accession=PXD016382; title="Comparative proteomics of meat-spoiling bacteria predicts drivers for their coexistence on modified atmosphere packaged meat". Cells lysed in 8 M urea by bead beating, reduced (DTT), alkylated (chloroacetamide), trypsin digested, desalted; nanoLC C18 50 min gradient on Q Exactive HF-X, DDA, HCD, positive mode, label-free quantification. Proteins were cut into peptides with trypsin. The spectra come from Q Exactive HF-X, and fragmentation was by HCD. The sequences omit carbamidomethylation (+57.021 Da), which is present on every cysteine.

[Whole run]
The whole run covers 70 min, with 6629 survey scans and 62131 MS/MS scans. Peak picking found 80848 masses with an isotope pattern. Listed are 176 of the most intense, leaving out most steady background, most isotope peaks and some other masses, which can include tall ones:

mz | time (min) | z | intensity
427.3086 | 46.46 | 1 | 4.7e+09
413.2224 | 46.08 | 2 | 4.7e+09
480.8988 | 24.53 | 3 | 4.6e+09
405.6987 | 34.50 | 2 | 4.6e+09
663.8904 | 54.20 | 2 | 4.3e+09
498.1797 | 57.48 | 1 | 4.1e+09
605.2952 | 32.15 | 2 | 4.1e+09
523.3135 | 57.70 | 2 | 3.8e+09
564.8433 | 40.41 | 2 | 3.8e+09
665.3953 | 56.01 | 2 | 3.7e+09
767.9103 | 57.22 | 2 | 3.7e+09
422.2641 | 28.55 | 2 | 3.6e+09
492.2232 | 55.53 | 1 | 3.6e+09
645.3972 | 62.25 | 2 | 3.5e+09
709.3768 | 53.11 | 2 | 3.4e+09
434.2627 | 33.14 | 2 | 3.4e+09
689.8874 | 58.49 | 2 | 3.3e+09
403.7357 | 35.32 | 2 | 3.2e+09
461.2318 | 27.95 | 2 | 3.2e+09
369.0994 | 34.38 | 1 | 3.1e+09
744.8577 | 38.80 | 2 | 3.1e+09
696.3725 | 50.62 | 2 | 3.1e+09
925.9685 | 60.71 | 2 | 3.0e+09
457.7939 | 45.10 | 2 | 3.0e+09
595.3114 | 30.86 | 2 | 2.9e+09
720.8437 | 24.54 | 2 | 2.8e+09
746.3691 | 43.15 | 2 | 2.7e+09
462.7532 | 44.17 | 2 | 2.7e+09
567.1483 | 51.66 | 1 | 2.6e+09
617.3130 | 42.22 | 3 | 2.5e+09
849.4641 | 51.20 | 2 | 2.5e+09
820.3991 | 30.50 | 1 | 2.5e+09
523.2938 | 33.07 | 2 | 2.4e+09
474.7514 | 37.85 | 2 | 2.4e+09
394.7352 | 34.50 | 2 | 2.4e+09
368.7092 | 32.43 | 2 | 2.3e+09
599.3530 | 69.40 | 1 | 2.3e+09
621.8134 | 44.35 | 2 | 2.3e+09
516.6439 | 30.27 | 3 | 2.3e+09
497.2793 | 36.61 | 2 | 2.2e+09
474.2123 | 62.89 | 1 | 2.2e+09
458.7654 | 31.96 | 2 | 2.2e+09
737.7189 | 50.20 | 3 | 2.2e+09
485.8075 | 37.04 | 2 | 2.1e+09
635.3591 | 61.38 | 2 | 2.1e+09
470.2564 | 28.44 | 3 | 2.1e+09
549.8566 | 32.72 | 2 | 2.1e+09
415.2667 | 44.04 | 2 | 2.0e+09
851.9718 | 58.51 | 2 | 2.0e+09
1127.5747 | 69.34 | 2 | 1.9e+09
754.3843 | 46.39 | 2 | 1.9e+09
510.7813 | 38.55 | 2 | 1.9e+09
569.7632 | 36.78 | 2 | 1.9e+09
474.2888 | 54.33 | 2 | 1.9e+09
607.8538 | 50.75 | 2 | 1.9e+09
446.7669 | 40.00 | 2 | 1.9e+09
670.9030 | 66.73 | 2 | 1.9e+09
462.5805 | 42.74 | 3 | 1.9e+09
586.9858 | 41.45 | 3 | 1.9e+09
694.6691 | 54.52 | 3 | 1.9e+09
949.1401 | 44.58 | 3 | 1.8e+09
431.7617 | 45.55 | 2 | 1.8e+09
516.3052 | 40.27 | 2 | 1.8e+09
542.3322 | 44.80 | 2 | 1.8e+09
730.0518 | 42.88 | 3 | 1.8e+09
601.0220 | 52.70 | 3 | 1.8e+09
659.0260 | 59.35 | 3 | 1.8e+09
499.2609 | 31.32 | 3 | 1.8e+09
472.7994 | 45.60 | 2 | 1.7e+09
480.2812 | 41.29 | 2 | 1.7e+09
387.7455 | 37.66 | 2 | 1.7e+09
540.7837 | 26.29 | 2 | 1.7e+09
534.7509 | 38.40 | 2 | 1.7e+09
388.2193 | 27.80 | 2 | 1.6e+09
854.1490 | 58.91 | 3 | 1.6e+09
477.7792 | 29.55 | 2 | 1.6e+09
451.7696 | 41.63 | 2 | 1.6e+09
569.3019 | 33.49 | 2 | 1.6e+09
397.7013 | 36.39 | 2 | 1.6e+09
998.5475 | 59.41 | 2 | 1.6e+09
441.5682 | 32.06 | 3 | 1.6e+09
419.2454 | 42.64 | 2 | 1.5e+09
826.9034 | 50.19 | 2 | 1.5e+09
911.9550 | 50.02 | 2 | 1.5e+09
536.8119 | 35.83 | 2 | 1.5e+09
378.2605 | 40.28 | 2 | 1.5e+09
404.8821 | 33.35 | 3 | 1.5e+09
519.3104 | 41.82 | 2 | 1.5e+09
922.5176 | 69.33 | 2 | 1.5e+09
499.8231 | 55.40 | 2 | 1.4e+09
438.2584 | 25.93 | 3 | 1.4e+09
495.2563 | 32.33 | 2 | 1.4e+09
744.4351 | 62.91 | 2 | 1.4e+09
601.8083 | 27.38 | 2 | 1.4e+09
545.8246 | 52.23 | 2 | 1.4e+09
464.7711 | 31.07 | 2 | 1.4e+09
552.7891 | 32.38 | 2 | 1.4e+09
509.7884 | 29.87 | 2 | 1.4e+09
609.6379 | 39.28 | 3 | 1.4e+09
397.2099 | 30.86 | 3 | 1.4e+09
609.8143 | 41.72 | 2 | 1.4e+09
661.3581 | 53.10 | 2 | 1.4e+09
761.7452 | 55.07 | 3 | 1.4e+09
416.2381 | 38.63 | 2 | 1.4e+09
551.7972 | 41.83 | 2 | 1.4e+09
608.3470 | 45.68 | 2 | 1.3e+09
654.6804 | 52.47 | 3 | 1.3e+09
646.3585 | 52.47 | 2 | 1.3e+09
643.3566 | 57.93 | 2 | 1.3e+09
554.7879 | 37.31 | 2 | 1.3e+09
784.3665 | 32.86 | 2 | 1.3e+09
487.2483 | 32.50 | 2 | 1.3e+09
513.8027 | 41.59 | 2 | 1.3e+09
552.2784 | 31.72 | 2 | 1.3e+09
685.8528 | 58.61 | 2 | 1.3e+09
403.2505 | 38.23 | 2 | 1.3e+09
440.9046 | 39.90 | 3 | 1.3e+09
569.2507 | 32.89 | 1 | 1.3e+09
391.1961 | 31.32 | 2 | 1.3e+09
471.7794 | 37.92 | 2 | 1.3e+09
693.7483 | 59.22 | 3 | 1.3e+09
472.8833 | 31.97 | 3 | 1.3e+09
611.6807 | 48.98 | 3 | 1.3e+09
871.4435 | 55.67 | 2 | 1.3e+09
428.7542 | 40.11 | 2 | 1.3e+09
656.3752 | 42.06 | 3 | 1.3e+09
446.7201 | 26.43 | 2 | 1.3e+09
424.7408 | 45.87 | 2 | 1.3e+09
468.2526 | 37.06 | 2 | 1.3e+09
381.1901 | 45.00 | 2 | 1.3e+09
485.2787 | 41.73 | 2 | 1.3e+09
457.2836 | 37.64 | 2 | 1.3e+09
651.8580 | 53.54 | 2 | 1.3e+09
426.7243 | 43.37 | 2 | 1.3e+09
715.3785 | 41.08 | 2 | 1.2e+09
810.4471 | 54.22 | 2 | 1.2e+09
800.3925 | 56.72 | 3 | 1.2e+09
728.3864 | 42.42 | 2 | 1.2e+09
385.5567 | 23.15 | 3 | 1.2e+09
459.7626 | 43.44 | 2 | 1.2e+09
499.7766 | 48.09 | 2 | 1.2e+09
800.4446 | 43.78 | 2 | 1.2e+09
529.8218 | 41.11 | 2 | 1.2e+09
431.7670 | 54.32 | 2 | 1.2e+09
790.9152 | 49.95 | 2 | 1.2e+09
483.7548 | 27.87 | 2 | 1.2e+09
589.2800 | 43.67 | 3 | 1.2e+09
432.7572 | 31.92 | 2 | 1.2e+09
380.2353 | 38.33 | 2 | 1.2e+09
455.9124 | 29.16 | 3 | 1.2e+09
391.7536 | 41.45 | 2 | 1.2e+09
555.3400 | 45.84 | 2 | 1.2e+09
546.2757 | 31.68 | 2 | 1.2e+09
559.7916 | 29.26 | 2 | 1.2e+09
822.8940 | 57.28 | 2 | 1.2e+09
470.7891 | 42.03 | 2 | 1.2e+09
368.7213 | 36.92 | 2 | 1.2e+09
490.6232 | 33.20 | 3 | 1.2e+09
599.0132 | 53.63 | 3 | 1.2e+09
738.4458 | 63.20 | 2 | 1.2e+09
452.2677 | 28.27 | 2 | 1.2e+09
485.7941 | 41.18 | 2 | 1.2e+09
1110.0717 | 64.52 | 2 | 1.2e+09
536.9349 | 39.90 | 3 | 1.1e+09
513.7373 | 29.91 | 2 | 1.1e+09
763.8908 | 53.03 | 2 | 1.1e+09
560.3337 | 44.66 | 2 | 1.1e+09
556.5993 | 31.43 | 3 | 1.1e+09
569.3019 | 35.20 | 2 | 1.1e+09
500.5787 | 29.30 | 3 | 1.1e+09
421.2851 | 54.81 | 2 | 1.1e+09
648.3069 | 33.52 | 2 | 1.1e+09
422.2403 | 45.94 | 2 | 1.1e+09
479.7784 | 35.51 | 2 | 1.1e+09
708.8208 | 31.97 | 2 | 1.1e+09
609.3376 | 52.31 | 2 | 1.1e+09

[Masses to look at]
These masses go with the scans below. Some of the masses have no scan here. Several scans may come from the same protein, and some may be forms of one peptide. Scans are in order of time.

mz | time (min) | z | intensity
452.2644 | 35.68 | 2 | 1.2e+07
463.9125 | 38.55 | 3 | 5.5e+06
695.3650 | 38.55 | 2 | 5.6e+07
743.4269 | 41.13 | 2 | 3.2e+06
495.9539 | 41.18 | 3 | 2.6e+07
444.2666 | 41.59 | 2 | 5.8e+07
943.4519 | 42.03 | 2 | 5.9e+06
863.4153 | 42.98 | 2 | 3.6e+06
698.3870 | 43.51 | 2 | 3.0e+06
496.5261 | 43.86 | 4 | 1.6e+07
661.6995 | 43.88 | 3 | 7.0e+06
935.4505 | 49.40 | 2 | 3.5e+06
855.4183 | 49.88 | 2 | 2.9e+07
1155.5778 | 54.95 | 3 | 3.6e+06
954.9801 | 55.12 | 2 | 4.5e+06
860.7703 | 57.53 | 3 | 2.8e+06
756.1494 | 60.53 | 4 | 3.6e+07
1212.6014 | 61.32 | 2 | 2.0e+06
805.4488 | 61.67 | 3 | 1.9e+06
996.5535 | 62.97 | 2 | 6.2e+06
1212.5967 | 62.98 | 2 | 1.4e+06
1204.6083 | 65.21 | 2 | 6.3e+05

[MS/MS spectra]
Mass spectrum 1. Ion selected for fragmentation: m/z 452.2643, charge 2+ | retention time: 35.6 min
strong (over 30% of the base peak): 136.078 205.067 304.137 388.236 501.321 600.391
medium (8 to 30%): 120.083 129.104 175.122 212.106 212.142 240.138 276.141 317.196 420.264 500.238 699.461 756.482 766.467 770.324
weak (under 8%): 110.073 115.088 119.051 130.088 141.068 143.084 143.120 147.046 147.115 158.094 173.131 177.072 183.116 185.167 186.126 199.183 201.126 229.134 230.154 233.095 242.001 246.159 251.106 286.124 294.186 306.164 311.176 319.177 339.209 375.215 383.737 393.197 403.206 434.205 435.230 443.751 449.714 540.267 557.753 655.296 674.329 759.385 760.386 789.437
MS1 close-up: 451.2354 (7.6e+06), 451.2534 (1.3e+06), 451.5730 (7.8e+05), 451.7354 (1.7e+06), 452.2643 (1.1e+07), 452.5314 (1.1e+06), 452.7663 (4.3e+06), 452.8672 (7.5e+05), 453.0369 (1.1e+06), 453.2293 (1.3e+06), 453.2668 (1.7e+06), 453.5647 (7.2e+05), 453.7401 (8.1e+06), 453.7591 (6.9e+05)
Best candidate: M[Oxidation]GVVLAAAR
Estimated probability: 0.99
From: Cof-type HAD-IIB family hydrolase (RAK27_02875, A0AAW9JQ36)
Peaks accounted for: 175.122 (y1), 246.159 (y2), 317.196 (y3), 388.236 (y4), 501.321 (y5), 600.391 (y6), 699.461 (y7), 756.482 (y8), 205.067 (b2), 304.137 (b3), 403.206 (b4), 158.094 (y1-NH3), 229.134 (y2-NH3), 141.068 (b2-CH4SO), 240.138 (b3-CH4SO), 286.124 (b3-H2O), 339.209 (b4-CH4SO), 177.072 (a2), 276.141 (a3), 420.264 (precursor-CH4SO^2), 443.751 (precursor-NH3^2), 115.088 (int. AA-CO), 143.084 (int. AA)

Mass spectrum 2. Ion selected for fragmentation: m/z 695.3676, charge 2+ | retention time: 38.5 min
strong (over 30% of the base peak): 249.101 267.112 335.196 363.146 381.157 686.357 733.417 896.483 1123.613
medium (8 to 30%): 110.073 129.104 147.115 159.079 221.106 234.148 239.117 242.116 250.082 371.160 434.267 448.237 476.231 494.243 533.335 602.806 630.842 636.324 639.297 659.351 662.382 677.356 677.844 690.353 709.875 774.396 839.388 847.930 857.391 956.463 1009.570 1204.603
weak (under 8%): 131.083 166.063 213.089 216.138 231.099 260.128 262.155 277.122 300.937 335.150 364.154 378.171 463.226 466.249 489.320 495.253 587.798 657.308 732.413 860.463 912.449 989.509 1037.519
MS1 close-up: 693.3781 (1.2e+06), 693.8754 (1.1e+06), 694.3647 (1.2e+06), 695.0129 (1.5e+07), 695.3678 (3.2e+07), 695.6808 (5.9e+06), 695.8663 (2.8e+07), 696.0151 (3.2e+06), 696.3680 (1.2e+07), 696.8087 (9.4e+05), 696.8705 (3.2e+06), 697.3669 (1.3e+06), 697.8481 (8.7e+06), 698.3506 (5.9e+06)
Best candidate: EHNIYAEVVTSK
Estimated probability: 0.99
From: Cof-type HAD-IIB family hydrolase (RAK27_02875, A0AAW9JQ36)
Peaks accounted for: 147.115 (y1), 234.148 (y2), 335.196 (y3), 434.267 (y4), 533.335 (y5), 662.382 (y6), 733.417 (y7), 896.483 (y8), 1009.570 (y9), 1123.613 (y10), 630.842 (y11^2), 267.112 (b2), 381.157 (b3), 494.243 (b4), 657.308 (b5), 857.391 (b7), 956.463 (b8), 129.104 (y1-H2O), 216.138 (y2-H2O), 249.101 (b2-H2O), 363.146 (b3-H2O), 476.231 (b4-H2O), 639.297 (b5-H2O), 1037.519 (b9-H2O), 239.117 (a2), 466.249 (a4), 686.357 (precursor-H2O^2), 364.154 (int. YAE), 463.226 (int. YAEV), 110.073 (immonium H)
Looks chimeric with: TGTEFETLSQEQQDKVSR [z=3] - 159.079 (b2), 260.128 (b3), 262.155 (y2), 489.320 (y4), 732.413 (y6), 989.509 (y8), 1204.603 (y10)

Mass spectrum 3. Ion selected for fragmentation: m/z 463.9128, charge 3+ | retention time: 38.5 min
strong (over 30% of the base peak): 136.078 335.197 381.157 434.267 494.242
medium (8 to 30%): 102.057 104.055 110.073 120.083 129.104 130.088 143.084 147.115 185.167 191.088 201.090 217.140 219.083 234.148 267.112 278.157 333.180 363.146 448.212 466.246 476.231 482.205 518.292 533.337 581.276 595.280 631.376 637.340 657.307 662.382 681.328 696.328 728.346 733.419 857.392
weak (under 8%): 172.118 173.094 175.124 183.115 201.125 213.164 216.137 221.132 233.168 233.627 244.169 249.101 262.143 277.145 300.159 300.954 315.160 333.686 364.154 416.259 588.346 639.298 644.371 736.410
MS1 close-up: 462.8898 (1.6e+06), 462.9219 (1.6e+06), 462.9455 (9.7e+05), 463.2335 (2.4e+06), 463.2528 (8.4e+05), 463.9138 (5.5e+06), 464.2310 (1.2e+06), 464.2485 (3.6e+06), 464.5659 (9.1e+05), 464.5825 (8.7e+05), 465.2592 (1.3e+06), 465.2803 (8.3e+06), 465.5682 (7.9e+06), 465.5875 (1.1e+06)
The same neutral mass as scan 2, at another charge and at about the same time. Recurring here: that scan's b7, y1, y2, y3, y4, y5, y6 and y7.
Best candidate: EHNIYAEVVTSK
Estimated probability: 0.99
From: Cof-type HAD-IIB family hydrolase (RAK27_02875, A0AAW9JQ36)
Peaks accounted for: 147.115 (y1), 234.148 (y2), 335.197 (y3), 434.267 (y4), 533.337 (y5), 662.382 (y6), 733.419 (y7), 267.112 (b2), 381.157 (b3), 494.242 (b4), 657.307 (b5), 728.346 (b6), 857.392 (b7), 129.104 (y1-H2O), 130.088 (y1-NH3), 216.137 (y2-H2O), 416.259 (y4-H2O), 644.371 (y6-H2O), 249.101 (b2-H2O), 363.146 (b3-H2O), 476.231 (b4-H2O), 639.298 (b5-H2O), 102.057 (a1), 466.246 (a4), 173.094 (int. AE-CO), 183.115 (int. VT-H2O), 201.090 (int. AE), 201.125 (int. VT), 300.159 (int. AEV), 364.154 (int. YAE), 110.073 (immonium H), 136.078 (immonium Y)
Looks chimeric with: SQHEVLTFDADK [z=3] - 262.143 (y2), 333.180 (y3), 448.212 (y4), 482.205 (b4), 581.276 (b5), 595.280 (y5), 696.328 (y6)

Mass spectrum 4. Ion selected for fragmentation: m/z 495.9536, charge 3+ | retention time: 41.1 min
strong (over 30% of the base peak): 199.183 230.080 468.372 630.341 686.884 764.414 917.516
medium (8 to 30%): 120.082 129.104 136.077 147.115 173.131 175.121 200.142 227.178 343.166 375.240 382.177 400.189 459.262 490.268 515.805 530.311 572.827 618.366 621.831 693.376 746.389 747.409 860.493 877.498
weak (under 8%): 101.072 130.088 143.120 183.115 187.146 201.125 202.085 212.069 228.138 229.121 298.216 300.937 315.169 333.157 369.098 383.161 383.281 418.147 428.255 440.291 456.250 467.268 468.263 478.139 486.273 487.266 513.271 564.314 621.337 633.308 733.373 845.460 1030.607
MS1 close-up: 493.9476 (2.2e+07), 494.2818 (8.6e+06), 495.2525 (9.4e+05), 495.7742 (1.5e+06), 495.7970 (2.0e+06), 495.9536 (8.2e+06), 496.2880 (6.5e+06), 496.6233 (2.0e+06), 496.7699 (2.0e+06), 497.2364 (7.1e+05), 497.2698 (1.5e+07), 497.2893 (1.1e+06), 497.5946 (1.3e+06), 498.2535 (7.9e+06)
Best candidate: IIDNIGIEKDTVR
Estimated probability: 0.99
From: Cof-type HAD-IIB family hydrolase (RAK27_02875, A0AAW9JQ36)
Peaks accounted for: 175.121 (y1), 375.240 (y3), 490.268 (y4), 618.366 (y5), 747.409 (y6), 860.493 (y7), 917.516 (y8), 459.262 (y8^2), 1030.607 (y9), 515.805 (y9^2), 572.827 (y10^2), 630.341 (y11^2), 686.884 (y12^2), 227.178 (b2), 456.250 (b4), 564.314 (y10-NH3^2), 621.337 (y11-H2O^2), 621.831 (y11-NH3^2), 199.183 (a2), 428.255 (a4), 173.131 (int. TV-CO), 183.115 (int. TV-H2O), 200.142 (int. NI-CO), 201.125 (int. TV), 202.085 (int. DN-CO), 228.138 (int. NI), 229.121 (int. ID), 230.080 (int. DN), 343.166 (int. IDN), 400.189 (int. DNIG)

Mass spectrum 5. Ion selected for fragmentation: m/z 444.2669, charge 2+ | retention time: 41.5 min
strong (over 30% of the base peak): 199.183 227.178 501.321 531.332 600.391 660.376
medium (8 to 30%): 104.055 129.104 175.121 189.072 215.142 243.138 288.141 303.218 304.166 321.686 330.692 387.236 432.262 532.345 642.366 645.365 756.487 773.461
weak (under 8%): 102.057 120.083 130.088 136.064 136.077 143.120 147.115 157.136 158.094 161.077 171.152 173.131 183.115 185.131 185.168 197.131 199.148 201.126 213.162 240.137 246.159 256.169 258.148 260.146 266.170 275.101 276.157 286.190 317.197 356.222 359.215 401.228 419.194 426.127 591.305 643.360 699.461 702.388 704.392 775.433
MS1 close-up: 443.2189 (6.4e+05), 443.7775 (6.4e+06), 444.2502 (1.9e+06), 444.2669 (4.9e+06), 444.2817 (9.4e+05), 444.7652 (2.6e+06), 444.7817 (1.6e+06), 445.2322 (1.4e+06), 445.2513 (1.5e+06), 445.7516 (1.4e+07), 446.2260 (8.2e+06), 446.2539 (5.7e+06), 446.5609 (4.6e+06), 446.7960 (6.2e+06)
Compared with scan 1, this peptide measures about 15.99 Da lighter. The peaks in common include that scan's y1, y2, y3, y5, y6, y7 and y8. Moved by the same mass: that scan's b2 to 189.072, b3 to 288.141.
Best candidate: MGVVLAAAR
Estimated probability: 0.99
From: Cof-type HAD-IIB family hydrolase (RAK27_02875, A0AAW9JQ36)
Peaks accounted for: 175.121 (y1), 246.159 (y2), 317.197 (y3), 501.321 (y5), 600.391 (y6), 699.461 (y7), 756.487 (y8), 189.072 (b2), 288.141 (b3), 158.094 (y1-NH3), 161.077 (a2), 260.146 (a3), 256.169 (int. GVV), 104.055 (immonium M)

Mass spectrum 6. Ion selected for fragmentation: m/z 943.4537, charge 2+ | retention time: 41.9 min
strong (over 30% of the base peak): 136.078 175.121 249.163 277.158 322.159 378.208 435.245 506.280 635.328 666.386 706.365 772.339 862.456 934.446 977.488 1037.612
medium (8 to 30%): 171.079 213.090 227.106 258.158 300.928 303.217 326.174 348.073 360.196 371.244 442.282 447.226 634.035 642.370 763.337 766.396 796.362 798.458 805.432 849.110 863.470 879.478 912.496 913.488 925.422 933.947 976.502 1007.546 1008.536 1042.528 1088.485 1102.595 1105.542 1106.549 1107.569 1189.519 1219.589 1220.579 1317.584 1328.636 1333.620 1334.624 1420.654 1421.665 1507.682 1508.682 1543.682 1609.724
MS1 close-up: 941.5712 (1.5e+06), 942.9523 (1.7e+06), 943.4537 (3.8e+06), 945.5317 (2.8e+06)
Best candidate: YLTSSNNENGVAEAIM[Oxidation]R as its M+1 isotope
Estimated probability: 0.90
From: Cof-type HAD-IIB family hydrolase (RAK27_02875, A0AAW9JQ36)
Peaks accounted for: 175.121 (y1), 322.159 (y2), 435.245 (y3), 506.280 (y4), 635.328 (y5), 706.365 (y6), 805.432 (y7), 862.456 (y8), 976.502 (y9), 1105.542 (y10), 1219.589 (y11), 1333.620 (y12), 1420.654 (y13), 277.158 (b2), 378.208 (b3), 258.158 (y2-CH4SO), 371.244 (y3-CH4SO), 442.282 (y4-CH4SO), 798.458 (y8-CH4SO), 912.496 (y9-CH4SO), 796.362 (y15-NH3^2), 360.196 (b3-H2O), 447.226 (b4-H2O), 763.337 (b7-NH3), 249.163 (a2), 933.947 (precursor-H2O^2), 934.446 (precursor-NH3^2), 136.078 (immonium Y), 1106.549 (y10 13C), 1334.624 (y12 13C), 1421.665 (y13 13C)

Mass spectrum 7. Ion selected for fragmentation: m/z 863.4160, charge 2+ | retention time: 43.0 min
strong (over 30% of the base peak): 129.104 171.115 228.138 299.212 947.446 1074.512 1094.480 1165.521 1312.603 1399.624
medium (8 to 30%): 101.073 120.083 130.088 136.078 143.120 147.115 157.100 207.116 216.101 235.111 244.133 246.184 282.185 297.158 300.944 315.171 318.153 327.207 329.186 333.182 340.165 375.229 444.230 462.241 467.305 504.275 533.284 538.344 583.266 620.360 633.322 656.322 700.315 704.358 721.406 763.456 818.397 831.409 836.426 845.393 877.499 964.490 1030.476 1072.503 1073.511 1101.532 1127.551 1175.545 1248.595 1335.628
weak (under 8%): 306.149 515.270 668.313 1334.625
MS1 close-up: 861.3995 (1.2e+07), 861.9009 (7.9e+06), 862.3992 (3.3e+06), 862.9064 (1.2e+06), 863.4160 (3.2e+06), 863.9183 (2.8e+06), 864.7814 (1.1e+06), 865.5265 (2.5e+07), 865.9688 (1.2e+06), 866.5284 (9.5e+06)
Best candidate: VAGVSFAM[Oxidation]ENAEEEVK
Estimated probability: 0.99
From: Cof-type HAD-IIB family hydrolase (RAK27_02875, A0AAW9JQ36)
Peaks accounted for: 147.115 (y1), 246.184 (y2), 375.229 (y3), 504.275 (y4), 633.322 (y5), 704.358 (y6), 818.397 (y7), 947.446 (y8), 1094.480 (y9), 1165.521 (y10), 583.266 (y10^2), 1312.603 (y11), 1399.624 (y12), 700.315 (y12^2), 171.115 (b2), 228.138 (b3), 327.207 (b4), 129.104 (y1-H2O), 130.088 (y1-NH3), 1248.595 (y11-CH4SO), 1335.628 (y12-CH4SO), 668.313 (y12-CH4SO^2), 143.120 (a2), 299.212 (a4), 157.100 (int. GV), 207.116 (int. SF-CO), 235.111 (int. SF), 244.133 (int. GVS), 306.149 (int. SFA), 315.171 (int. AGVS), 120.083 (immonium F)

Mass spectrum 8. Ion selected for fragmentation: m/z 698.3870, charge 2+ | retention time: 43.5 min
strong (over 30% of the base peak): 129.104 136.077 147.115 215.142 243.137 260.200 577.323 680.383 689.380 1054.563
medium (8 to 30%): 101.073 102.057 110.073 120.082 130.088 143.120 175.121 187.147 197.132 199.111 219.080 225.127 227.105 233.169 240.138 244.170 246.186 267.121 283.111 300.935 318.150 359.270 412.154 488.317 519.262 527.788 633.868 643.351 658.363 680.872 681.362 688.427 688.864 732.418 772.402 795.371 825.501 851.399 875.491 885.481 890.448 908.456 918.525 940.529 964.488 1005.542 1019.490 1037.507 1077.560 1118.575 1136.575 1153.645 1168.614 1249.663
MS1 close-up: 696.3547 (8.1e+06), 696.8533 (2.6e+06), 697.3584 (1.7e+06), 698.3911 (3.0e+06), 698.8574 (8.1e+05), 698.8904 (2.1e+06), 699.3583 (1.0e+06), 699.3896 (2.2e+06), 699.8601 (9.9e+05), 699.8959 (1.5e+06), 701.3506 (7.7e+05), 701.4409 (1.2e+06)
Best candidate: ELVNDHSIEVLK
Estimated probability: 0.99
From: Cof-type HAD-IIB family hydrolase (RAK27_02875, A0AAW9JQ36)
Peaks accounted for: 147.115 (y1), 260.200 (y2), 359.270 (y3), 488.317 (y4), 688.427 (y6), 825.501 (y7), 940.529 (y8), 1054.563 (y9), 527.788 (y9^2), 1153.645 (y10), 577.323 (y10^2), 633.868 (y11^2), 243.137 (b2), 795.371 (b7), 908.456 (b8), 1037.507 (b9), 519.262 (b9^2), 1136.575 (b10), 1249.663 (b11), 129.104 (y1-H2O), 130.088 (y1-NH3), 225.127 (b2-H2O), 890.448 (b8-H2O), 1019.490 (b9-H2O), 1118.575 (b10-H2O), 102.057 (a1), 215.142 (a2), 689.380 (precursor-H2O^2), 110.073 (immonium H)

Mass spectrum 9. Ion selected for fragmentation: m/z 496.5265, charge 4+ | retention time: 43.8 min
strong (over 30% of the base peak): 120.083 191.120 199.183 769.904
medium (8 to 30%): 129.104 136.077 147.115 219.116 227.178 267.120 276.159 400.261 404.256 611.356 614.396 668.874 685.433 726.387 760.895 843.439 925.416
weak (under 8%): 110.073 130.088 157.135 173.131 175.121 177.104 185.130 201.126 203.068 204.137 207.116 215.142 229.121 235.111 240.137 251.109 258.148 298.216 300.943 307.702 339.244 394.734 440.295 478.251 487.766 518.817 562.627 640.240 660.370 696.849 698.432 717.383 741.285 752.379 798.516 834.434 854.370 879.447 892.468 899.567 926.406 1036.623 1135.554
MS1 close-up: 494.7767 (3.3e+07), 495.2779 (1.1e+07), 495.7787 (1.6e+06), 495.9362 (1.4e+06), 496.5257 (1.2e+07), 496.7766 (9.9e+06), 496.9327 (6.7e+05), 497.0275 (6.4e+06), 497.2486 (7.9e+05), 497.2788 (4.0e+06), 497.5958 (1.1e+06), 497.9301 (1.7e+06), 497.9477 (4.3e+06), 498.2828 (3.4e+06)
Best candidate: LIAFSDDGQHTLAPIKEK
Estimated probability: 0.99
From: Cof-type HAD-IIB family hydrolase (RAK27_02875, A0AAW9JQ36)
Peaks accounted for: 147.115 (y1), 276.159 (y2), 404.256 (y3), 614.396 (y5), 307.702 (y5^2), 685.433 (y6), 798.516 (y7), 899.567 (y8), 1036.623 (y9), 518.817 (y9^2), 611.356 (y11^2), 668.874 (y12^2), 726.387 (y13^2), 769.904 (y14^2), 843.439 (y15^2), 562.627 (y15^3), 227.178 (b2), 298.216 (b3), 129.104 (y1-H2O), 130.088 (y1-NH3), 258.148 (y2-H2O), 717.383 (y13-H2O^2), 760.895 (y14-H2O^2), 834.434 (y15-H2O^2), 199.183 (a2), 157.135 (int. IA-CO), 185.130 (int. IA), 191.120 (int. AF-CO), 203.068 (int. SD), 207.116 (int. FS-CO), 215.142 (int. TL), 219.116 (int. AF), 235.111 (int. FS), 339.244 (int. PIK), 110.073 (immonium H), 120.083 (immonium F)

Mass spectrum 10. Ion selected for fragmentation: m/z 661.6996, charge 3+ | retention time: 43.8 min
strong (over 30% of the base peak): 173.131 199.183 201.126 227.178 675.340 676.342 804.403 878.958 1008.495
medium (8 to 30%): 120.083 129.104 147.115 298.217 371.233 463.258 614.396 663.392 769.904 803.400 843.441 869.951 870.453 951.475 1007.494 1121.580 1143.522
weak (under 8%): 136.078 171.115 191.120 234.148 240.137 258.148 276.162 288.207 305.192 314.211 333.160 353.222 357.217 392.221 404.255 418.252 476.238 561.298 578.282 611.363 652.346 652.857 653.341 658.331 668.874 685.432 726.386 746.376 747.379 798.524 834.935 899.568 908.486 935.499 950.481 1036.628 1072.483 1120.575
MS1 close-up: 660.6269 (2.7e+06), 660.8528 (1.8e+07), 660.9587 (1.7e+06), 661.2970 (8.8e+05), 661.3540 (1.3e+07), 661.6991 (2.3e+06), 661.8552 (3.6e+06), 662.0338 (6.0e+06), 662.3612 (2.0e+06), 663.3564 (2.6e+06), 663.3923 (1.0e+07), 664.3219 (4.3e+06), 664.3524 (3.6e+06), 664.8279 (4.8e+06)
The same neutral mass as scan 9, in a different charge state and at about the same time. The peaks in common include scan 9's y7, y8, y9, y11^2, y12^2, y13^2, y14^2 and y15^2.
Best candidate: LIAFSDDGQHTLAPIKEK
Estimated probability: 0.99
From: Cof-type HAD-IIB family hydrolase (RAK27_02875, A0AAW9JQ36)
Peaks accounted for: 147.115 (y1), 276.162 (y2), 404.255 (y3), 614.396 (y5), 685.432 (y6), 798.524 (y7), 899.568 (y8), 1036.628 (y9), 611.363 (y11^2), 668.874 (y12^2), 726.386 (y13^2), 769.904 (y14^2), 843.441 (y15^2), 878.958 (y16^2), 935.499 (y17^2), 227.178 (b2), 298.217 (b3), 129.104 (y1-H2O), 258.148 (y2-H2O), 869.951 (y16-H2O^2), 870.453 (y16-NH3^2), 676.342 (b13-H2O^2), 199.183 (a2), 353.222 (int. IKE-H2O), 371.233 (int. IKE), 120.083 (immonium F)

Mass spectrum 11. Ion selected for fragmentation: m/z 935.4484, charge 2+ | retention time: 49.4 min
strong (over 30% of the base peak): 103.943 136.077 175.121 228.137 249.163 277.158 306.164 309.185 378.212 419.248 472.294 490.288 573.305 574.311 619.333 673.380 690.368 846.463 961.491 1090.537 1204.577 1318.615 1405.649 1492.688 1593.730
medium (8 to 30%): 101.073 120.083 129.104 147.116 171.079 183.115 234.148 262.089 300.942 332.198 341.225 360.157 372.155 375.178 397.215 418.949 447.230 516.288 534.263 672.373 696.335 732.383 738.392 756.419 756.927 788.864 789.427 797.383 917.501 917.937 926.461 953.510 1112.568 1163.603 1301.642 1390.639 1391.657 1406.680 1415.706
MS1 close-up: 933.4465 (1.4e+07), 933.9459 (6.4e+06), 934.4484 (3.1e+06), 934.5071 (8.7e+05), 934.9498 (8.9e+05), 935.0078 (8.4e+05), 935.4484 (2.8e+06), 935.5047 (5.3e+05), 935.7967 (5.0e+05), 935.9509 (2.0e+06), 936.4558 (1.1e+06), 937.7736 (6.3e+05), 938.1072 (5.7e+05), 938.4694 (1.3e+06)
Best candidate: YLTSSNNEN[Deamidated]GVAEAIMR
Estimated probability: 0.99
From: Cof-type HAD-IIB family hydrolase (RAK27_02875, A0AAW9JQ36)
Peaks accounted for: 175.121 (y1), 306.164 (y2), 419.248 (y3), 490.288 (y4), 619.333 (y5), 690.368 (y6), 789.427 (y7), 846.463 (y8), 961.491 (y9), 1090.537 (y10), 1204.577 (y11), 1318.615 (y12), 1405.649 (y13), 1492.688 (y14), 1593.730 (y15), 797.383 (y15^2), 277.158 (b2), 378.212 (b3), 788.864 (y15-NH3^2), 447.230 (b4-H2O), 534.263 (b5-H2O), 249.163 (a2), 228.137 (int. GVA), 136.077 (immonium Y)

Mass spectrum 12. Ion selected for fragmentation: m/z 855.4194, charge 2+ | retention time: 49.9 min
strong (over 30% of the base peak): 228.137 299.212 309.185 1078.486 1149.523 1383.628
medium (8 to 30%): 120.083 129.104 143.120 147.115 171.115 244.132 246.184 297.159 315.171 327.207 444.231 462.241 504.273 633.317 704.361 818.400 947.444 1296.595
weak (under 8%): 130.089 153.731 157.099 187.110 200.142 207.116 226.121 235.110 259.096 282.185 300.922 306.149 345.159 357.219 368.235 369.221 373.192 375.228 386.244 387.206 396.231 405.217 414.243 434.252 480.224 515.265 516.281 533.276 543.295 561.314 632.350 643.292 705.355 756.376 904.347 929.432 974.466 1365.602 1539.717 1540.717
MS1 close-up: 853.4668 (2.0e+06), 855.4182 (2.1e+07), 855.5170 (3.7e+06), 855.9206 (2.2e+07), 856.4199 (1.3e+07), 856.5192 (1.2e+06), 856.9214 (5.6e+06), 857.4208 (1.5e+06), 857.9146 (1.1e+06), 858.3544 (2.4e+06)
Compared with scan 7, this peptide measures about 15.99 Da lighter. Shared peaks include scan 7's y1, y2, y3, y4, y5, y6, y7 and y8. Moved by the same mass: scan 7's y9 to 1078.486, y10 to 1149.523, y11 to 1296.595, y12 to 1383.628.
Best candidate: VAGVSFAMENAEEEVK
Estimated probability: 0.99
From: Cof-type HAD-IIB family hydrolase (RAK27_02875, A0AAW9JQ36)
Peaks accounted for: 147.115 (y1), 246.184 (y2), 375.228 (y3), 504.273 (y4), 633.317 (y5), 704.361 (y6), 818.400 (y7), 947.444 (y8), 1078.486 (y9), 1149.523 (y10), 1296.595 (y11), 1383.628 (y12), 1539.717 (y14), 171.115 (b2), 228.137 (b3), 327.207 (b4), 414.243 (b5), 561.314 (b6), 632.350 (b7), 129.104 (y1-H2O), 130.089 (y1-NH3), 357.219 (y3-H2O), 929.432 (y8-H2O), 396.231 (b5-H2O), 543.295 (b6-H2O), 143.120 (a2), 200.142 (a3), 299.212 (a4), 386.244 (a5), 157.099 (int. GV), 187.110 (int. VS), 207.116 (int. SF-CO), 226.121 (int. GVS-H2O), 235.110 (int. SF), 244.132 (int. GVS), 259.096 (int. EE), 306.149 (int. SFA), 315.171 (int. AGVS), 405.217 (int. VSFA), 120.083 (immonium F), 1540.717 (y14 13C)

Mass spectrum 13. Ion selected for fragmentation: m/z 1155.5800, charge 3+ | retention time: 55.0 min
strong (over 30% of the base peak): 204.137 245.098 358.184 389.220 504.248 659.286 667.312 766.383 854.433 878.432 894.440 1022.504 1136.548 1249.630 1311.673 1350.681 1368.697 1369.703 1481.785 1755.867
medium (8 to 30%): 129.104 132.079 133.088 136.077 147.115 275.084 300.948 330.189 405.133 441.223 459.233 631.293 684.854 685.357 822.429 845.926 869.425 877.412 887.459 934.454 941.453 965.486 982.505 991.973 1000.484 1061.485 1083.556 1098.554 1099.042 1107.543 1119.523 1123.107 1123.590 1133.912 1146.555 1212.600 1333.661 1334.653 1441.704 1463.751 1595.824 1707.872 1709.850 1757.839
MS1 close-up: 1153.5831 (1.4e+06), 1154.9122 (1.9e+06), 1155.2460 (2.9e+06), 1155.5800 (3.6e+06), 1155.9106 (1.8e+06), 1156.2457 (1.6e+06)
Best candidate: GYTEAHPLLTEVGINCPM[Oxidation]ITLNGAQVYDGQGK as its M+2 isotope
Estimated probability: 0.95
From: Cof-type HAD-IIB family hydrolase (RAK27_02875, A0AAW9JQ36)
Peaks accounted for: 147.115 (y1), 204.137 (y2), 389.220 (y4), 504.248 (y5), 667.312 (y6), 766.383 (y7), 894.440 (y8), 965.486 (y9), 1022.504 (y10), 1136.548 (y11), 1249.630 (y12), 1350.681 (y13), 1707.872 (y16), 854.433 (y16^2), 934.454 (y17^2), 659.286 (b6), 869.425 (b8), 982.505 (b9), 1083.556 (b10), 1212.600 (b11), 1311.673 (b12), 1368.697 (b13), 684.854 (b13^2), 1481.785 (b14), 1595.824 (b15), 1755.867 (b16), 878.432 (b16^2), 1000.484 (b18^2), 1107.543 (b20^2), 129.104 (y1-H2O), 877.412 (y8-NH3), 1119.523 (y11-NH3), 1333.661 (y13-NH3), 822.429 (y16-CH4SO^2), 845.926 (y16-NH3^2), 991.973 (b18-NH3^2), 1099.042 (b20-NH3^2), 631.293 (a6), 245.098 (int. PM[Oxidation]), 275.084 (int. NC), 358.184 (int. PM[Oxidation]I), 405.133 (int. CPM[Oxidation]), 459.233 (int. PM[Oxidation]IT), 136.077 (immonium Y), 685.357 (b13^2 13C), 1334.653 (y13-NH3 13C), 1369.703 (b13 13C)

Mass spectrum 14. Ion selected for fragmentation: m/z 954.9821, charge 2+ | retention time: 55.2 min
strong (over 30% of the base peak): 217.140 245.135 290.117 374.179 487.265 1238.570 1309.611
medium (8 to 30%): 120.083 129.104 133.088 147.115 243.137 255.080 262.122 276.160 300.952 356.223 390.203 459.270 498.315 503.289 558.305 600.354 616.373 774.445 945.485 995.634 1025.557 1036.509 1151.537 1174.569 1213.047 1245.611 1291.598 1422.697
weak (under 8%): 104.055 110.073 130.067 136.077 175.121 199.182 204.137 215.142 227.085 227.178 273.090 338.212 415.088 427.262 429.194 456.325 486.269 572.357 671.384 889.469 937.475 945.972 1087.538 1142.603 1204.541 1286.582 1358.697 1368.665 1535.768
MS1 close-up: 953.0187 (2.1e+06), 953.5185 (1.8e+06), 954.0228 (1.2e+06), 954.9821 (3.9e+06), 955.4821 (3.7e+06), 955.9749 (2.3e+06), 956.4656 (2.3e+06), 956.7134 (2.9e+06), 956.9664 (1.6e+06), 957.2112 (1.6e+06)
Best candidate: MIELIASDM[Oxidation]DGTLLNEK
Estimated probability: 0.99
From: Cof-type HAD-IIB family hydrolase (RAK27_02875, A0AAW9JQ36)
Peaks accounted for: 147.115 (y1), 276.160 (y2), 390.203 (y3), 503.289 (y4), 616.373 (y5), 774.445 (y7), 889.469 (y8), 1036.509 (y9), 1151.537 (y10), 1238.570 (y11), 1309.611 (y12), 1422.697 (y13), 1535.768 (y14), 245.135 (b2), 374.179 (b3), 487.265 (b4), 600.354 (b5), 671.384 (b6), 129.104 (y1-H2O), 1087.538 (y10-CH4SO), 1174.569 (y11-CH4SO), 1245.611 (y12-CH4SO), 1291.598 (y12-H2O), 1358.697 (y13-CH4SO), 217.140 (a2), 459.270 (a4), 572.357 (a5), 945.972 (precursor-H2O^2), 199.182 (int. LI-CO), 215.142 (int. TL), 227.178 (int. LI), 243.137 (int. IE), 338.212 (int. IEL-H2O), 356.223 (int. IEL), 427.262 (int. ELIA), 104.055 (immonium M)

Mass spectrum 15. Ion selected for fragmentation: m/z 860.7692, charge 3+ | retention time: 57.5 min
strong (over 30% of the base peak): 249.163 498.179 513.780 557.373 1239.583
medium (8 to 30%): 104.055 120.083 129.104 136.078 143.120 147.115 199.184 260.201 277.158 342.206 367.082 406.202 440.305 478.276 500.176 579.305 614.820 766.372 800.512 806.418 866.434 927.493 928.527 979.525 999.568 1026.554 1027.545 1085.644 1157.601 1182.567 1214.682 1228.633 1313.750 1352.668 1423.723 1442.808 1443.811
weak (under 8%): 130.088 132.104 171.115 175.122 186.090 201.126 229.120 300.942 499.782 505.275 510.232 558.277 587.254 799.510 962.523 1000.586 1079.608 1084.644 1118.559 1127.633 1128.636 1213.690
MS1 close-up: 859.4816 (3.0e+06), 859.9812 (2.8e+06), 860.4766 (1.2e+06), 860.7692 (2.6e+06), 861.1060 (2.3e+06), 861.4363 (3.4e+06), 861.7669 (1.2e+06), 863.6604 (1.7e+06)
Best candidate: RLGIPM[Oxidation]ENVMAIGDNFNDVSMLK
Estimated probability: 0.90
From: Cof-type HAD-IIB family hydrolase (RAK27_02875, A0AAW9JQ36)
Peaks accounted for: 147.115 (y1), 260.201 (y2), 478.276 (y4), 806.418 (y7), 1182.567 (y10), 1239.583 (y11), 1352.668 (y12), 440.305 (b4), 927.493 (b8), 1026.554 (b9), 513.780 (b9^2), 1157.601 (b10), 579.305 (b10^2), 1228.633 (b11), 614.820 (b11^2), 129.104 (y1-H2O), 130.088 (y1-NH3), 587.254 (int. PM[Oxidation]ENV), 104.055 (immonium M), 120.083 (immonium F)

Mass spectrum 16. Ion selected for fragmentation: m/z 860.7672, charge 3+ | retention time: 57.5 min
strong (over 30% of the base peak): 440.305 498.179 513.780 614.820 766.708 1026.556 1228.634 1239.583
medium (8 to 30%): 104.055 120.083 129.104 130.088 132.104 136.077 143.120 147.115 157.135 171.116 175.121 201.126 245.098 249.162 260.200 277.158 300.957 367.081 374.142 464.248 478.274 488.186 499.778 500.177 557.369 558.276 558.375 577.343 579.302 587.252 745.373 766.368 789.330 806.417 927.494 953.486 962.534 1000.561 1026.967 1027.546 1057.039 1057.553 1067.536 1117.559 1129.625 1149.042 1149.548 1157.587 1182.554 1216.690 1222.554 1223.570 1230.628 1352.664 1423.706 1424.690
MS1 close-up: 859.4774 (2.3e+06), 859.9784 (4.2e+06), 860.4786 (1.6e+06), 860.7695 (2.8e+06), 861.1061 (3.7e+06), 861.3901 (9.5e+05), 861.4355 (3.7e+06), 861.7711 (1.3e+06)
The same precursor as scan 15 and at about the same time. The peaks in common include that scan's b11^2, y1, y2, y4, y7, y10, y11 and y12.
Best candidate: RLGIPM[Oxidation]ENVMAIGDNFNDVSMLK
Estimated probability: 0.99
From: Cof-type HAD-IIB family hydrolase (RAK27_02875, A0AAW9JQ36)
Peaks accounted for: 147.115 (y1), 260.200 (y2), 478.274 (y4), 577.343 (y5), 806.417 (y7), 953.486 (y8), 1067.536 (y9), 1182.554 (y10), 1239.583 (y11), 1352.664 (y12), 1423.706 (y13), 440.305 (b4), 927.494 (b8), 464.248 (b8^2), 1026.556 (b9), 513.780 (b9^2), 1157.587 (b10), 579.302 (b10^2), 1228.634 (b11), 614.820 (b11^2), 129.104 (y1-H2O), 130.088 (y1-NH3), 1222.554 (y11-NH3), 143.120 (int. LG-CO), 171.116 (int. LG), 245.098 (int. PM[Oxidation]), 374.142 (int. PM[Oxidation]E), 488.186 (int. PM[Oxidation]EN), 104.055 (immonium M), 120.083 (immonium F)

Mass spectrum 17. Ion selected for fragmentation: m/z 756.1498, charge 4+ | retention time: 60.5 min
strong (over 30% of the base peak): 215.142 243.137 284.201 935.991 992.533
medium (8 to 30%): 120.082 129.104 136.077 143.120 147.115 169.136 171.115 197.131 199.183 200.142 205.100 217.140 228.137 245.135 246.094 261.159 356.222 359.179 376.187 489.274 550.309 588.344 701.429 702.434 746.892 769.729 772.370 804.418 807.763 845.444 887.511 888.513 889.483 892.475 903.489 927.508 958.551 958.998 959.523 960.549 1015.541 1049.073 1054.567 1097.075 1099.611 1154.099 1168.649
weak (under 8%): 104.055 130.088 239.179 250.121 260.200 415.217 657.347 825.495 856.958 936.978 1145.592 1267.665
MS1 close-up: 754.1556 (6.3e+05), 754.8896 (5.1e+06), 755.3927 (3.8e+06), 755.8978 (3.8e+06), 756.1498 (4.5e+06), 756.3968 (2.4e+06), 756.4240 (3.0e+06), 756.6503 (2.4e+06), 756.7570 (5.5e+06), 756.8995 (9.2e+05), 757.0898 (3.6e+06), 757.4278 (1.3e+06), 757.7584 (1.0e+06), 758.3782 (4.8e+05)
Best candidate: LELMNINYIDDYKELVNDHSIEVLK as its M+1 isotope
Estimated probability: 0.85
From: Cof-type HAD-IIB family hydrolase (RAK27_02875, A0AAW9JQ36)
Peaks accounted for: 147.115 (y1), 260.200 (y2), 825.495 (y7), 1054.567 (y9), 958.998 (y16^2), 1015.541 (y17^2), 1097.075 (y18^2), 1154.099 (y19^2), 769.729 (y19^3), 1267.665 (y21^2), 845.444 (y21^3), 243.137 (b2), 356.222 (b3), 129.104 (y1-H2O), 130.088 (y1-NH3), 892.475 (y15-H2O^2), 1145.592 (y19-NH3^2), 215.142 (a2), 359.179 (int. LMN), 104.055 (immonium M), 136.077 (immonium Y)

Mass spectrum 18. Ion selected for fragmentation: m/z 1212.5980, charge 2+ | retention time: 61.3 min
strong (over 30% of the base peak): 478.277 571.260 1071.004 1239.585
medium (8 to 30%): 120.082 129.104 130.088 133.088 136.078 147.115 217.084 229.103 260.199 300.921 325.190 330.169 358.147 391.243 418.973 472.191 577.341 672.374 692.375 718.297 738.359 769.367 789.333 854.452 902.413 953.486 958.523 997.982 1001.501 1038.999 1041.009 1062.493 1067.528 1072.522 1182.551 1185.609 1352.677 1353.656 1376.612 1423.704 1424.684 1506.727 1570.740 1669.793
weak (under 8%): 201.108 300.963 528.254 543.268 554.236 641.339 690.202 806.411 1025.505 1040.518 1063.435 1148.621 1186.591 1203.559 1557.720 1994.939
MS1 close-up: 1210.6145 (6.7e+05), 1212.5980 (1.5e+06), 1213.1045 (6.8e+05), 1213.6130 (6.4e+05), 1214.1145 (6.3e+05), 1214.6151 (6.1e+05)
Relative to scan 16, the neutral mass is about 156.10 Da lighter. The peaks in common include that scan's y5, y7, y8, y9, y10, y11, y12 and y13. Shifted by that mass: scan 16's b10 to 1001.501 (b9 here), b11 to 1072.522 (b10 here).
Best candidate: LGIPMENVM[Oxidation]AIGDNFNDVSMLK
Estimated probability: 0.99
From: Cof-type HAD-IIB family hydrolase (RAK27_02875, A0AAW9JQ36)
Peaks accounted for: 147.115 (y1), 260.199 (y2), 391.243 (y3), 478.277 (y4), 577.341 (y5), 692.375 (y6), 806.411 (y7), 953.486 (y8), 1067.528 (y9), 1182.551 (y10), 1239.585 (y11), 1352.677 (y12), 1423.704 (y13), 1570.740 (y14), 1669.793 (y15), 1071.004 (y19^2), 641.339 (b6), 854.452 (b8), 1001.501 (b9), 1072.522 (b10), 1185.609 (b11), 129.104 (y1-H2O), 130.088 (y1-NH3), 1038.999 (y19-CH4SO^2), 1062.493 (y19-NH3^2), 738.359 (b7-NH3), 1203.559 (precursor-H2O^2), 201.108 (int. PM-CO), 229.103 (int. PM), 358.147 (int. PME), 472.191 (int. PMEN), 571.260 (int. PMENV), 718.297 (int. PMENVM[Oxidation]), 120.082 (immonium F)

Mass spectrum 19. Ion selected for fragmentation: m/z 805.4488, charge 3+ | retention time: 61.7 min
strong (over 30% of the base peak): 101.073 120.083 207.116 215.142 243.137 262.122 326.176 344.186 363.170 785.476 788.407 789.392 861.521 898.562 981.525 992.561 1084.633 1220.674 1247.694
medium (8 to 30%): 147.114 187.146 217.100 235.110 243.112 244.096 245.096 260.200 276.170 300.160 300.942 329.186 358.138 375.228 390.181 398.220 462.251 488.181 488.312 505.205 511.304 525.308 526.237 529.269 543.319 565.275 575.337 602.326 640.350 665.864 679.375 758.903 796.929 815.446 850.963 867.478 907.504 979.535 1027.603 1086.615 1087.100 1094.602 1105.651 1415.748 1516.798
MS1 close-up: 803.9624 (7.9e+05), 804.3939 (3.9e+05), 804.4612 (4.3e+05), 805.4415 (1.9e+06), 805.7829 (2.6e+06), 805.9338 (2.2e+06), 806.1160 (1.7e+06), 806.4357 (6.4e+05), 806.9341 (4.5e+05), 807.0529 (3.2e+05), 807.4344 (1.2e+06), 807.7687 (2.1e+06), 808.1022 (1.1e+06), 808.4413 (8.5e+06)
Best candidate: LETLGSLAITSSFINNIEINHK
Estimated probability: 0.99
From: Cof-type HAD-IIB family hydrolase (RAK27_02875, A0AAW9JQ36)
Peaks accounted for: 147.114 (y1), 398.220 (y3), 511.304 (y4), 640.350 (y5), 867.478 (y7), 981.525 (y8), 1094.602 (y9), 1415.748 (y12), 1516.798 (y13), 758.903 (y13^2), 815.446 (y14^2), 850.963 (y15^2), 907.504 (y16^2), 979.535 (y18^2), 243.137 (b2), 344.186 (b3), 1086.615 (b11), 326.176 (b3-H2O), 215.142 (a2), 329.186 (int. GSLA), 120.083 (immonium F)
Looks chimeric with: SFQYGELPILWTR [z=2] - 235.110 (b2), 276.170 (y2), 363.170 (b3), 462.251 (y3), 526.237 (b4), 575.337 (y4), 785.476 (y6), 898.562 (y7), 1027.603 (y8), 1084.633 (y9), 1247.694 (y10)

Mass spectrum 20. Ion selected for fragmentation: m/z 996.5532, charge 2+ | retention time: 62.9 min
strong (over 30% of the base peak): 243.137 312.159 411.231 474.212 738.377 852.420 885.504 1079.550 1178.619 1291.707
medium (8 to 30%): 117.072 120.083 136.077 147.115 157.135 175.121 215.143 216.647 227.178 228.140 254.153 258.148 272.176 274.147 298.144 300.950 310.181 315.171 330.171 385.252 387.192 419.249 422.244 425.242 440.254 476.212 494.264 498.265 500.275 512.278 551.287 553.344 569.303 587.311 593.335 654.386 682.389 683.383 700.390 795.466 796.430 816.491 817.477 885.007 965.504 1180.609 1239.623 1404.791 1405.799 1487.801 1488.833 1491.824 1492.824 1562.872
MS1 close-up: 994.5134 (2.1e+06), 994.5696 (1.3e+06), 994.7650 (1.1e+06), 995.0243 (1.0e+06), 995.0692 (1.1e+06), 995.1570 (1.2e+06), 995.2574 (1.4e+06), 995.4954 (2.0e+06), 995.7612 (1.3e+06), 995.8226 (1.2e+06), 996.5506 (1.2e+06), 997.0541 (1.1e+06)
Best candidate: IESVASLLVNLNPETTYK as its M+1 isotope
Estimated probability: 0.99
From: Cof-type HAD-IIB family hydrolase (RAK27_02875, A0AAW9JQ36)
Peaks accounted for: 147.115 (y1), 310.181 (y2), 411.231 (y3), 512.278 (y4), 738.377 (y6), 852.420 (y7), 965.504 (y8), 1079.550 (y9), 1178.619 (y10), 1291.707 (y11), 1404.791 (y12), 1491.824 (y13), 1562.872 (y14), 243.137 (b2), 330.171 (b3), 500.275 (b5), 587.311 (b6), 700.390 (b7), 494.264 (y4-H2O), 312.159 (b3-H2O), 569.303 (b6-H2O), 682.389 (b7-H2O), 795.466 (b8-H2O), 215.143 (a2), 227.178 (int. LL), 258.148 (int. SVA), 385.252 (int. ASLL), 387.192 (int. ESVA), 136.077 (immonium Y), 1405.799 (y12 13C), 1492.824 (y13 13C)

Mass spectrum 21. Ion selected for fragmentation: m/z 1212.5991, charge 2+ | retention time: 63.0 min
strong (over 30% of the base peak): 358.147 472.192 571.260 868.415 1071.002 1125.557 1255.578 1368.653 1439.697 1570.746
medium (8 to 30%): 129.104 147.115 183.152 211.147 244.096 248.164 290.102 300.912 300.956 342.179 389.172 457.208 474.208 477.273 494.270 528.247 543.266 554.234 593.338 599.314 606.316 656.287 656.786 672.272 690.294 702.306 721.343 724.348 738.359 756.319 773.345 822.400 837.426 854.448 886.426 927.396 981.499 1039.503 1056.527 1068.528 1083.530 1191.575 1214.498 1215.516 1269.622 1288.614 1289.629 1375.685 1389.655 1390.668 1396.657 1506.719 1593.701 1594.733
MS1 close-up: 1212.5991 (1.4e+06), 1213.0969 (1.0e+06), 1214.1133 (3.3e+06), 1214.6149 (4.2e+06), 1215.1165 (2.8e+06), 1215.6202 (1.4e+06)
The same precursor as scan 18, but 2 min later. A modification may sit on another residue here, which would move the fragments between the two sites. Recurring here: that scan's b8, y1, y14 and y19^2.
Best candidate: LGIPMENVMAIGDNFNDVSM[Oxidation]LK
Estimated probability: 0.90
From: Cof-type HAD-IIB family hydrolase (RAK27_02875, A0AAW9JQ36)
Peaks accounted for: 147.115 (y1), 494.270 (y4), 593.338 (y5), 822.400 (y7), 1083.530 (y9), 1255.578 (y11), 1368.653 (y12), 1439.697 (y13), 1570.746 (y14), 1071.002 (y19^2), 854.448 (b8), 1056.527 (b10), 129.104 (y1-H2O), 1191.575 (y11-CH4SO), 738.359 (b7-NH3), 837.426 (b8-NH3), 1039.503 (b10-NH3), 358.147 (int. PME), 472.192 (int. PMEN), 474.208 (int. MENV), 571.260 (int. PMENV), 702.306 (int. PMENVM)

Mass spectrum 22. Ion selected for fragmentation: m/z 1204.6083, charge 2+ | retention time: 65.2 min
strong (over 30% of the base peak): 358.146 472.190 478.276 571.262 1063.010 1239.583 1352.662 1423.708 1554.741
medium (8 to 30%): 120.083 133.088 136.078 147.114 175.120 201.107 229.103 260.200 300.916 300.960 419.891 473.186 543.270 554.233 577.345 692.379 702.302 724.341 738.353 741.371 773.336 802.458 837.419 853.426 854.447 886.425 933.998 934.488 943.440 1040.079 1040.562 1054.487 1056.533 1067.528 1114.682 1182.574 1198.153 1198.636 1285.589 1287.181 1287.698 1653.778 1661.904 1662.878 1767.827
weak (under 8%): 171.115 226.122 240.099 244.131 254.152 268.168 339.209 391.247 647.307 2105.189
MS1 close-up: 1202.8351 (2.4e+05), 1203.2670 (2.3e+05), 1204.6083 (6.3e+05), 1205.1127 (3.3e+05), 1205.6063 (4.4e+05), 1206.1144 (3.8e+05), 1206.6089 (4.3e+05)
Compared with scan 18, this peptide measures about 15.98 Da lighter. The peaks in common include scan 18's y4, y5, y6, y9, y10, y11, y12 and y13. Shifted by that mass, divided by the ion's charge: scan 18's b10 to 1056.533, y14 to 1554.741, y19^2 to 1063.010.
Best candidate: LGIPMENVMAIGDNFNDVSMLK
Estimated probability: 0.99
From: Cof-type HAD-IIB family hydrolase (RAK27_02875, A0AAW9JQ36)
Peaks accounted for: 147.114 (y1), 260.200 (y2), 391.247 (y3), 478.276 (y4), 577.345 (y5), 692.379 (y6), 1067.528 (y9), 1182.574 (y10), 1239.583 (y11), 1352.662 (y12), 1423.708 (y13), 1554.741 (y14), 1063.010 (y19^2), 171.115 (b2), 854.447 (b8), 1056.533 (b10), 1054.487 (y19-NH3^2), 738.353 (b7-NH3), 837.419 (b8-NH3), 201.107 (int. PM-CO), 229.103 (int. PM), 268.168 (int. GIP), 358.146 (int. PME), 472.190 (int. PMEN), 571.262 (int. PMENV), 702.302 (int. PMENVM), 120.083 (immonium F)

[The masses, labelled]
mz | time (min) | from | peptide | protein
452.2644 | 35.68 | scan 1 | M[Oxidation]GVVLAAAR | Cof-type HAD-IIB family hydrolase (A0AAW9JQ36)
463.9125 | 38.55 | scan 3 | EHNIYAEVVTSK | Cof-type HAD-IIB family hydrolase (A0AAW9JQ36)
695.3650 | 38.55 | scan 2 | EHNIYAEVVTSK | Cof-type HAD-IIB family hydrolase (A0AAW9JQ36)
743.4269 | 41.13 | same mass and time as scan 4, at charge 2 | IIDNIGIEKDTVR | Cof-type HAD-IIB family hydrolase (A0AAW9JQ36)
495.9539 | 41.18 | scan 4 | IIDNIGIEKDTVR | Cof-type HAD-IIB family hydrolase (A0AAW9JQ36)
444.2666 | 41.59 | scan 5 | MGVVLAAAR | Cof-type HAD-IIB family hydrolase (A0AAW9JQ36)
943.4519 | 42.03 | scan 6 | YLTSSNNENGVAEAIM[Oxidation]R as its M+1 isotope | Cof-type HAD-IIB family hydrolase (A0AAW9JQ36)
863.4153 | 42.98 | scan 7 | VAGVSFAM[Oxidation]ENAEEEVK | Cof-type HAD-IIB family hydrolase (A0AAW9JQ36)
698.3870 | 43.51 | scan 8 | ELVNDHSIEVLK | Cof-type HAD-IIB family hydrolase (A0AAW9JQ36)
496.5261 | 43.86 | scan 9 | LIAFSDDGQHTLAPIKEK | Cof-type HAD-IIB family hydrolase (A0AAW9JQ36)
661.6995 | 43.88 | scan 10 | LIAFSDDGQHTLAPIKEK | Cof-type HAD-IIB family hydrolase (A0AAW9JQ36)
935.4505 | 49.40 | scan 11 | YLTSSNNEN[Deamidated]GVAEAIMR | Cof-type HAD-IIB family hydrolase (A0AAW9JQ36)
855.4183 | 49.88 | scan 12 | VAGVSFAMENAEEEVK | Cof-type HAD-IIB family hydrolase (A0AAW9JQ36)
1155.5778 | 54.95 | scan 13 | GYTEAHPLLTEVGINCPM[Oxidation]ITLNGAQVYDGQGK as its M+2 isotope | Cof-type HAD-IIB family hydrolase (A0AAW9JQ36)
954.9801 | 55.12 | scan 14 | MIELIASDM[Oxidation]DGTLLNEK | Cof-type HAD-IIB family hydrolase (A0AAW9JQ36)
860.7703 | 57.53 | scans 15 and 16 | RLGIPM[Oxidation]ENVMAIGDNFNDVSMLK | Cof-type HAD-IIB family hydrolase (A0AAW9JQ36)
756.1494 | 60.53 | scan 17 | LELMNINYIDDYKELVNDHSIEVLK as its M+1 isotope | Cof-type HAD-IIB family hydrolase (A0AAW9JQ36)
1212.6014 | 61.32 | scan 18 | LGIPMENVM[Oxidation]AIGDNFNDVSMLK | Cof-type HAD-IIB family hydrolase (A0AAW9JQ36)
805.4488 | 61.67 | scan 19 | LETLGSLAITSSFINNIEINHK | Cof-type HAD-IIB family hydrolase (A0AAW9JQ36)
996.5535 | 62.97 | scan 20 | IESVASLLVNLNPETTYK as its M+1 isotope | Cof-type HAD-IIB family hydrolase (A0AAW9JQ36)
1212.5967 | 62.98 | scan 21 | LGIPMENVMAIGDNFNDVSM[Oxidation]LK | Cof-type HAD-IIB family hydrolase (A0AAW9JQ36)
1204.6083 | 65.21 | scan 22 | LGIPMENVMAIGDNFNDVSMLK | Cof-type HAD-IIB family hydrolase (A0AAW9JQ36)

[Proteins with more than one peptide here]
- Scans 1, 2, 3, 4, 5, 6, 7, 8, 9, 10, 11, 12, 13, 14, 15, 16, 17, 18, 19, 20, 21 and 22: 14 peptides of Cof-type HAD-IIB family hydrolase (RAK27_02875, A0AAW9JQ36). These scans cover residues 1-17, 45-89, 97-108, 119-210, 224-262 and 267-283 of its 289 residues.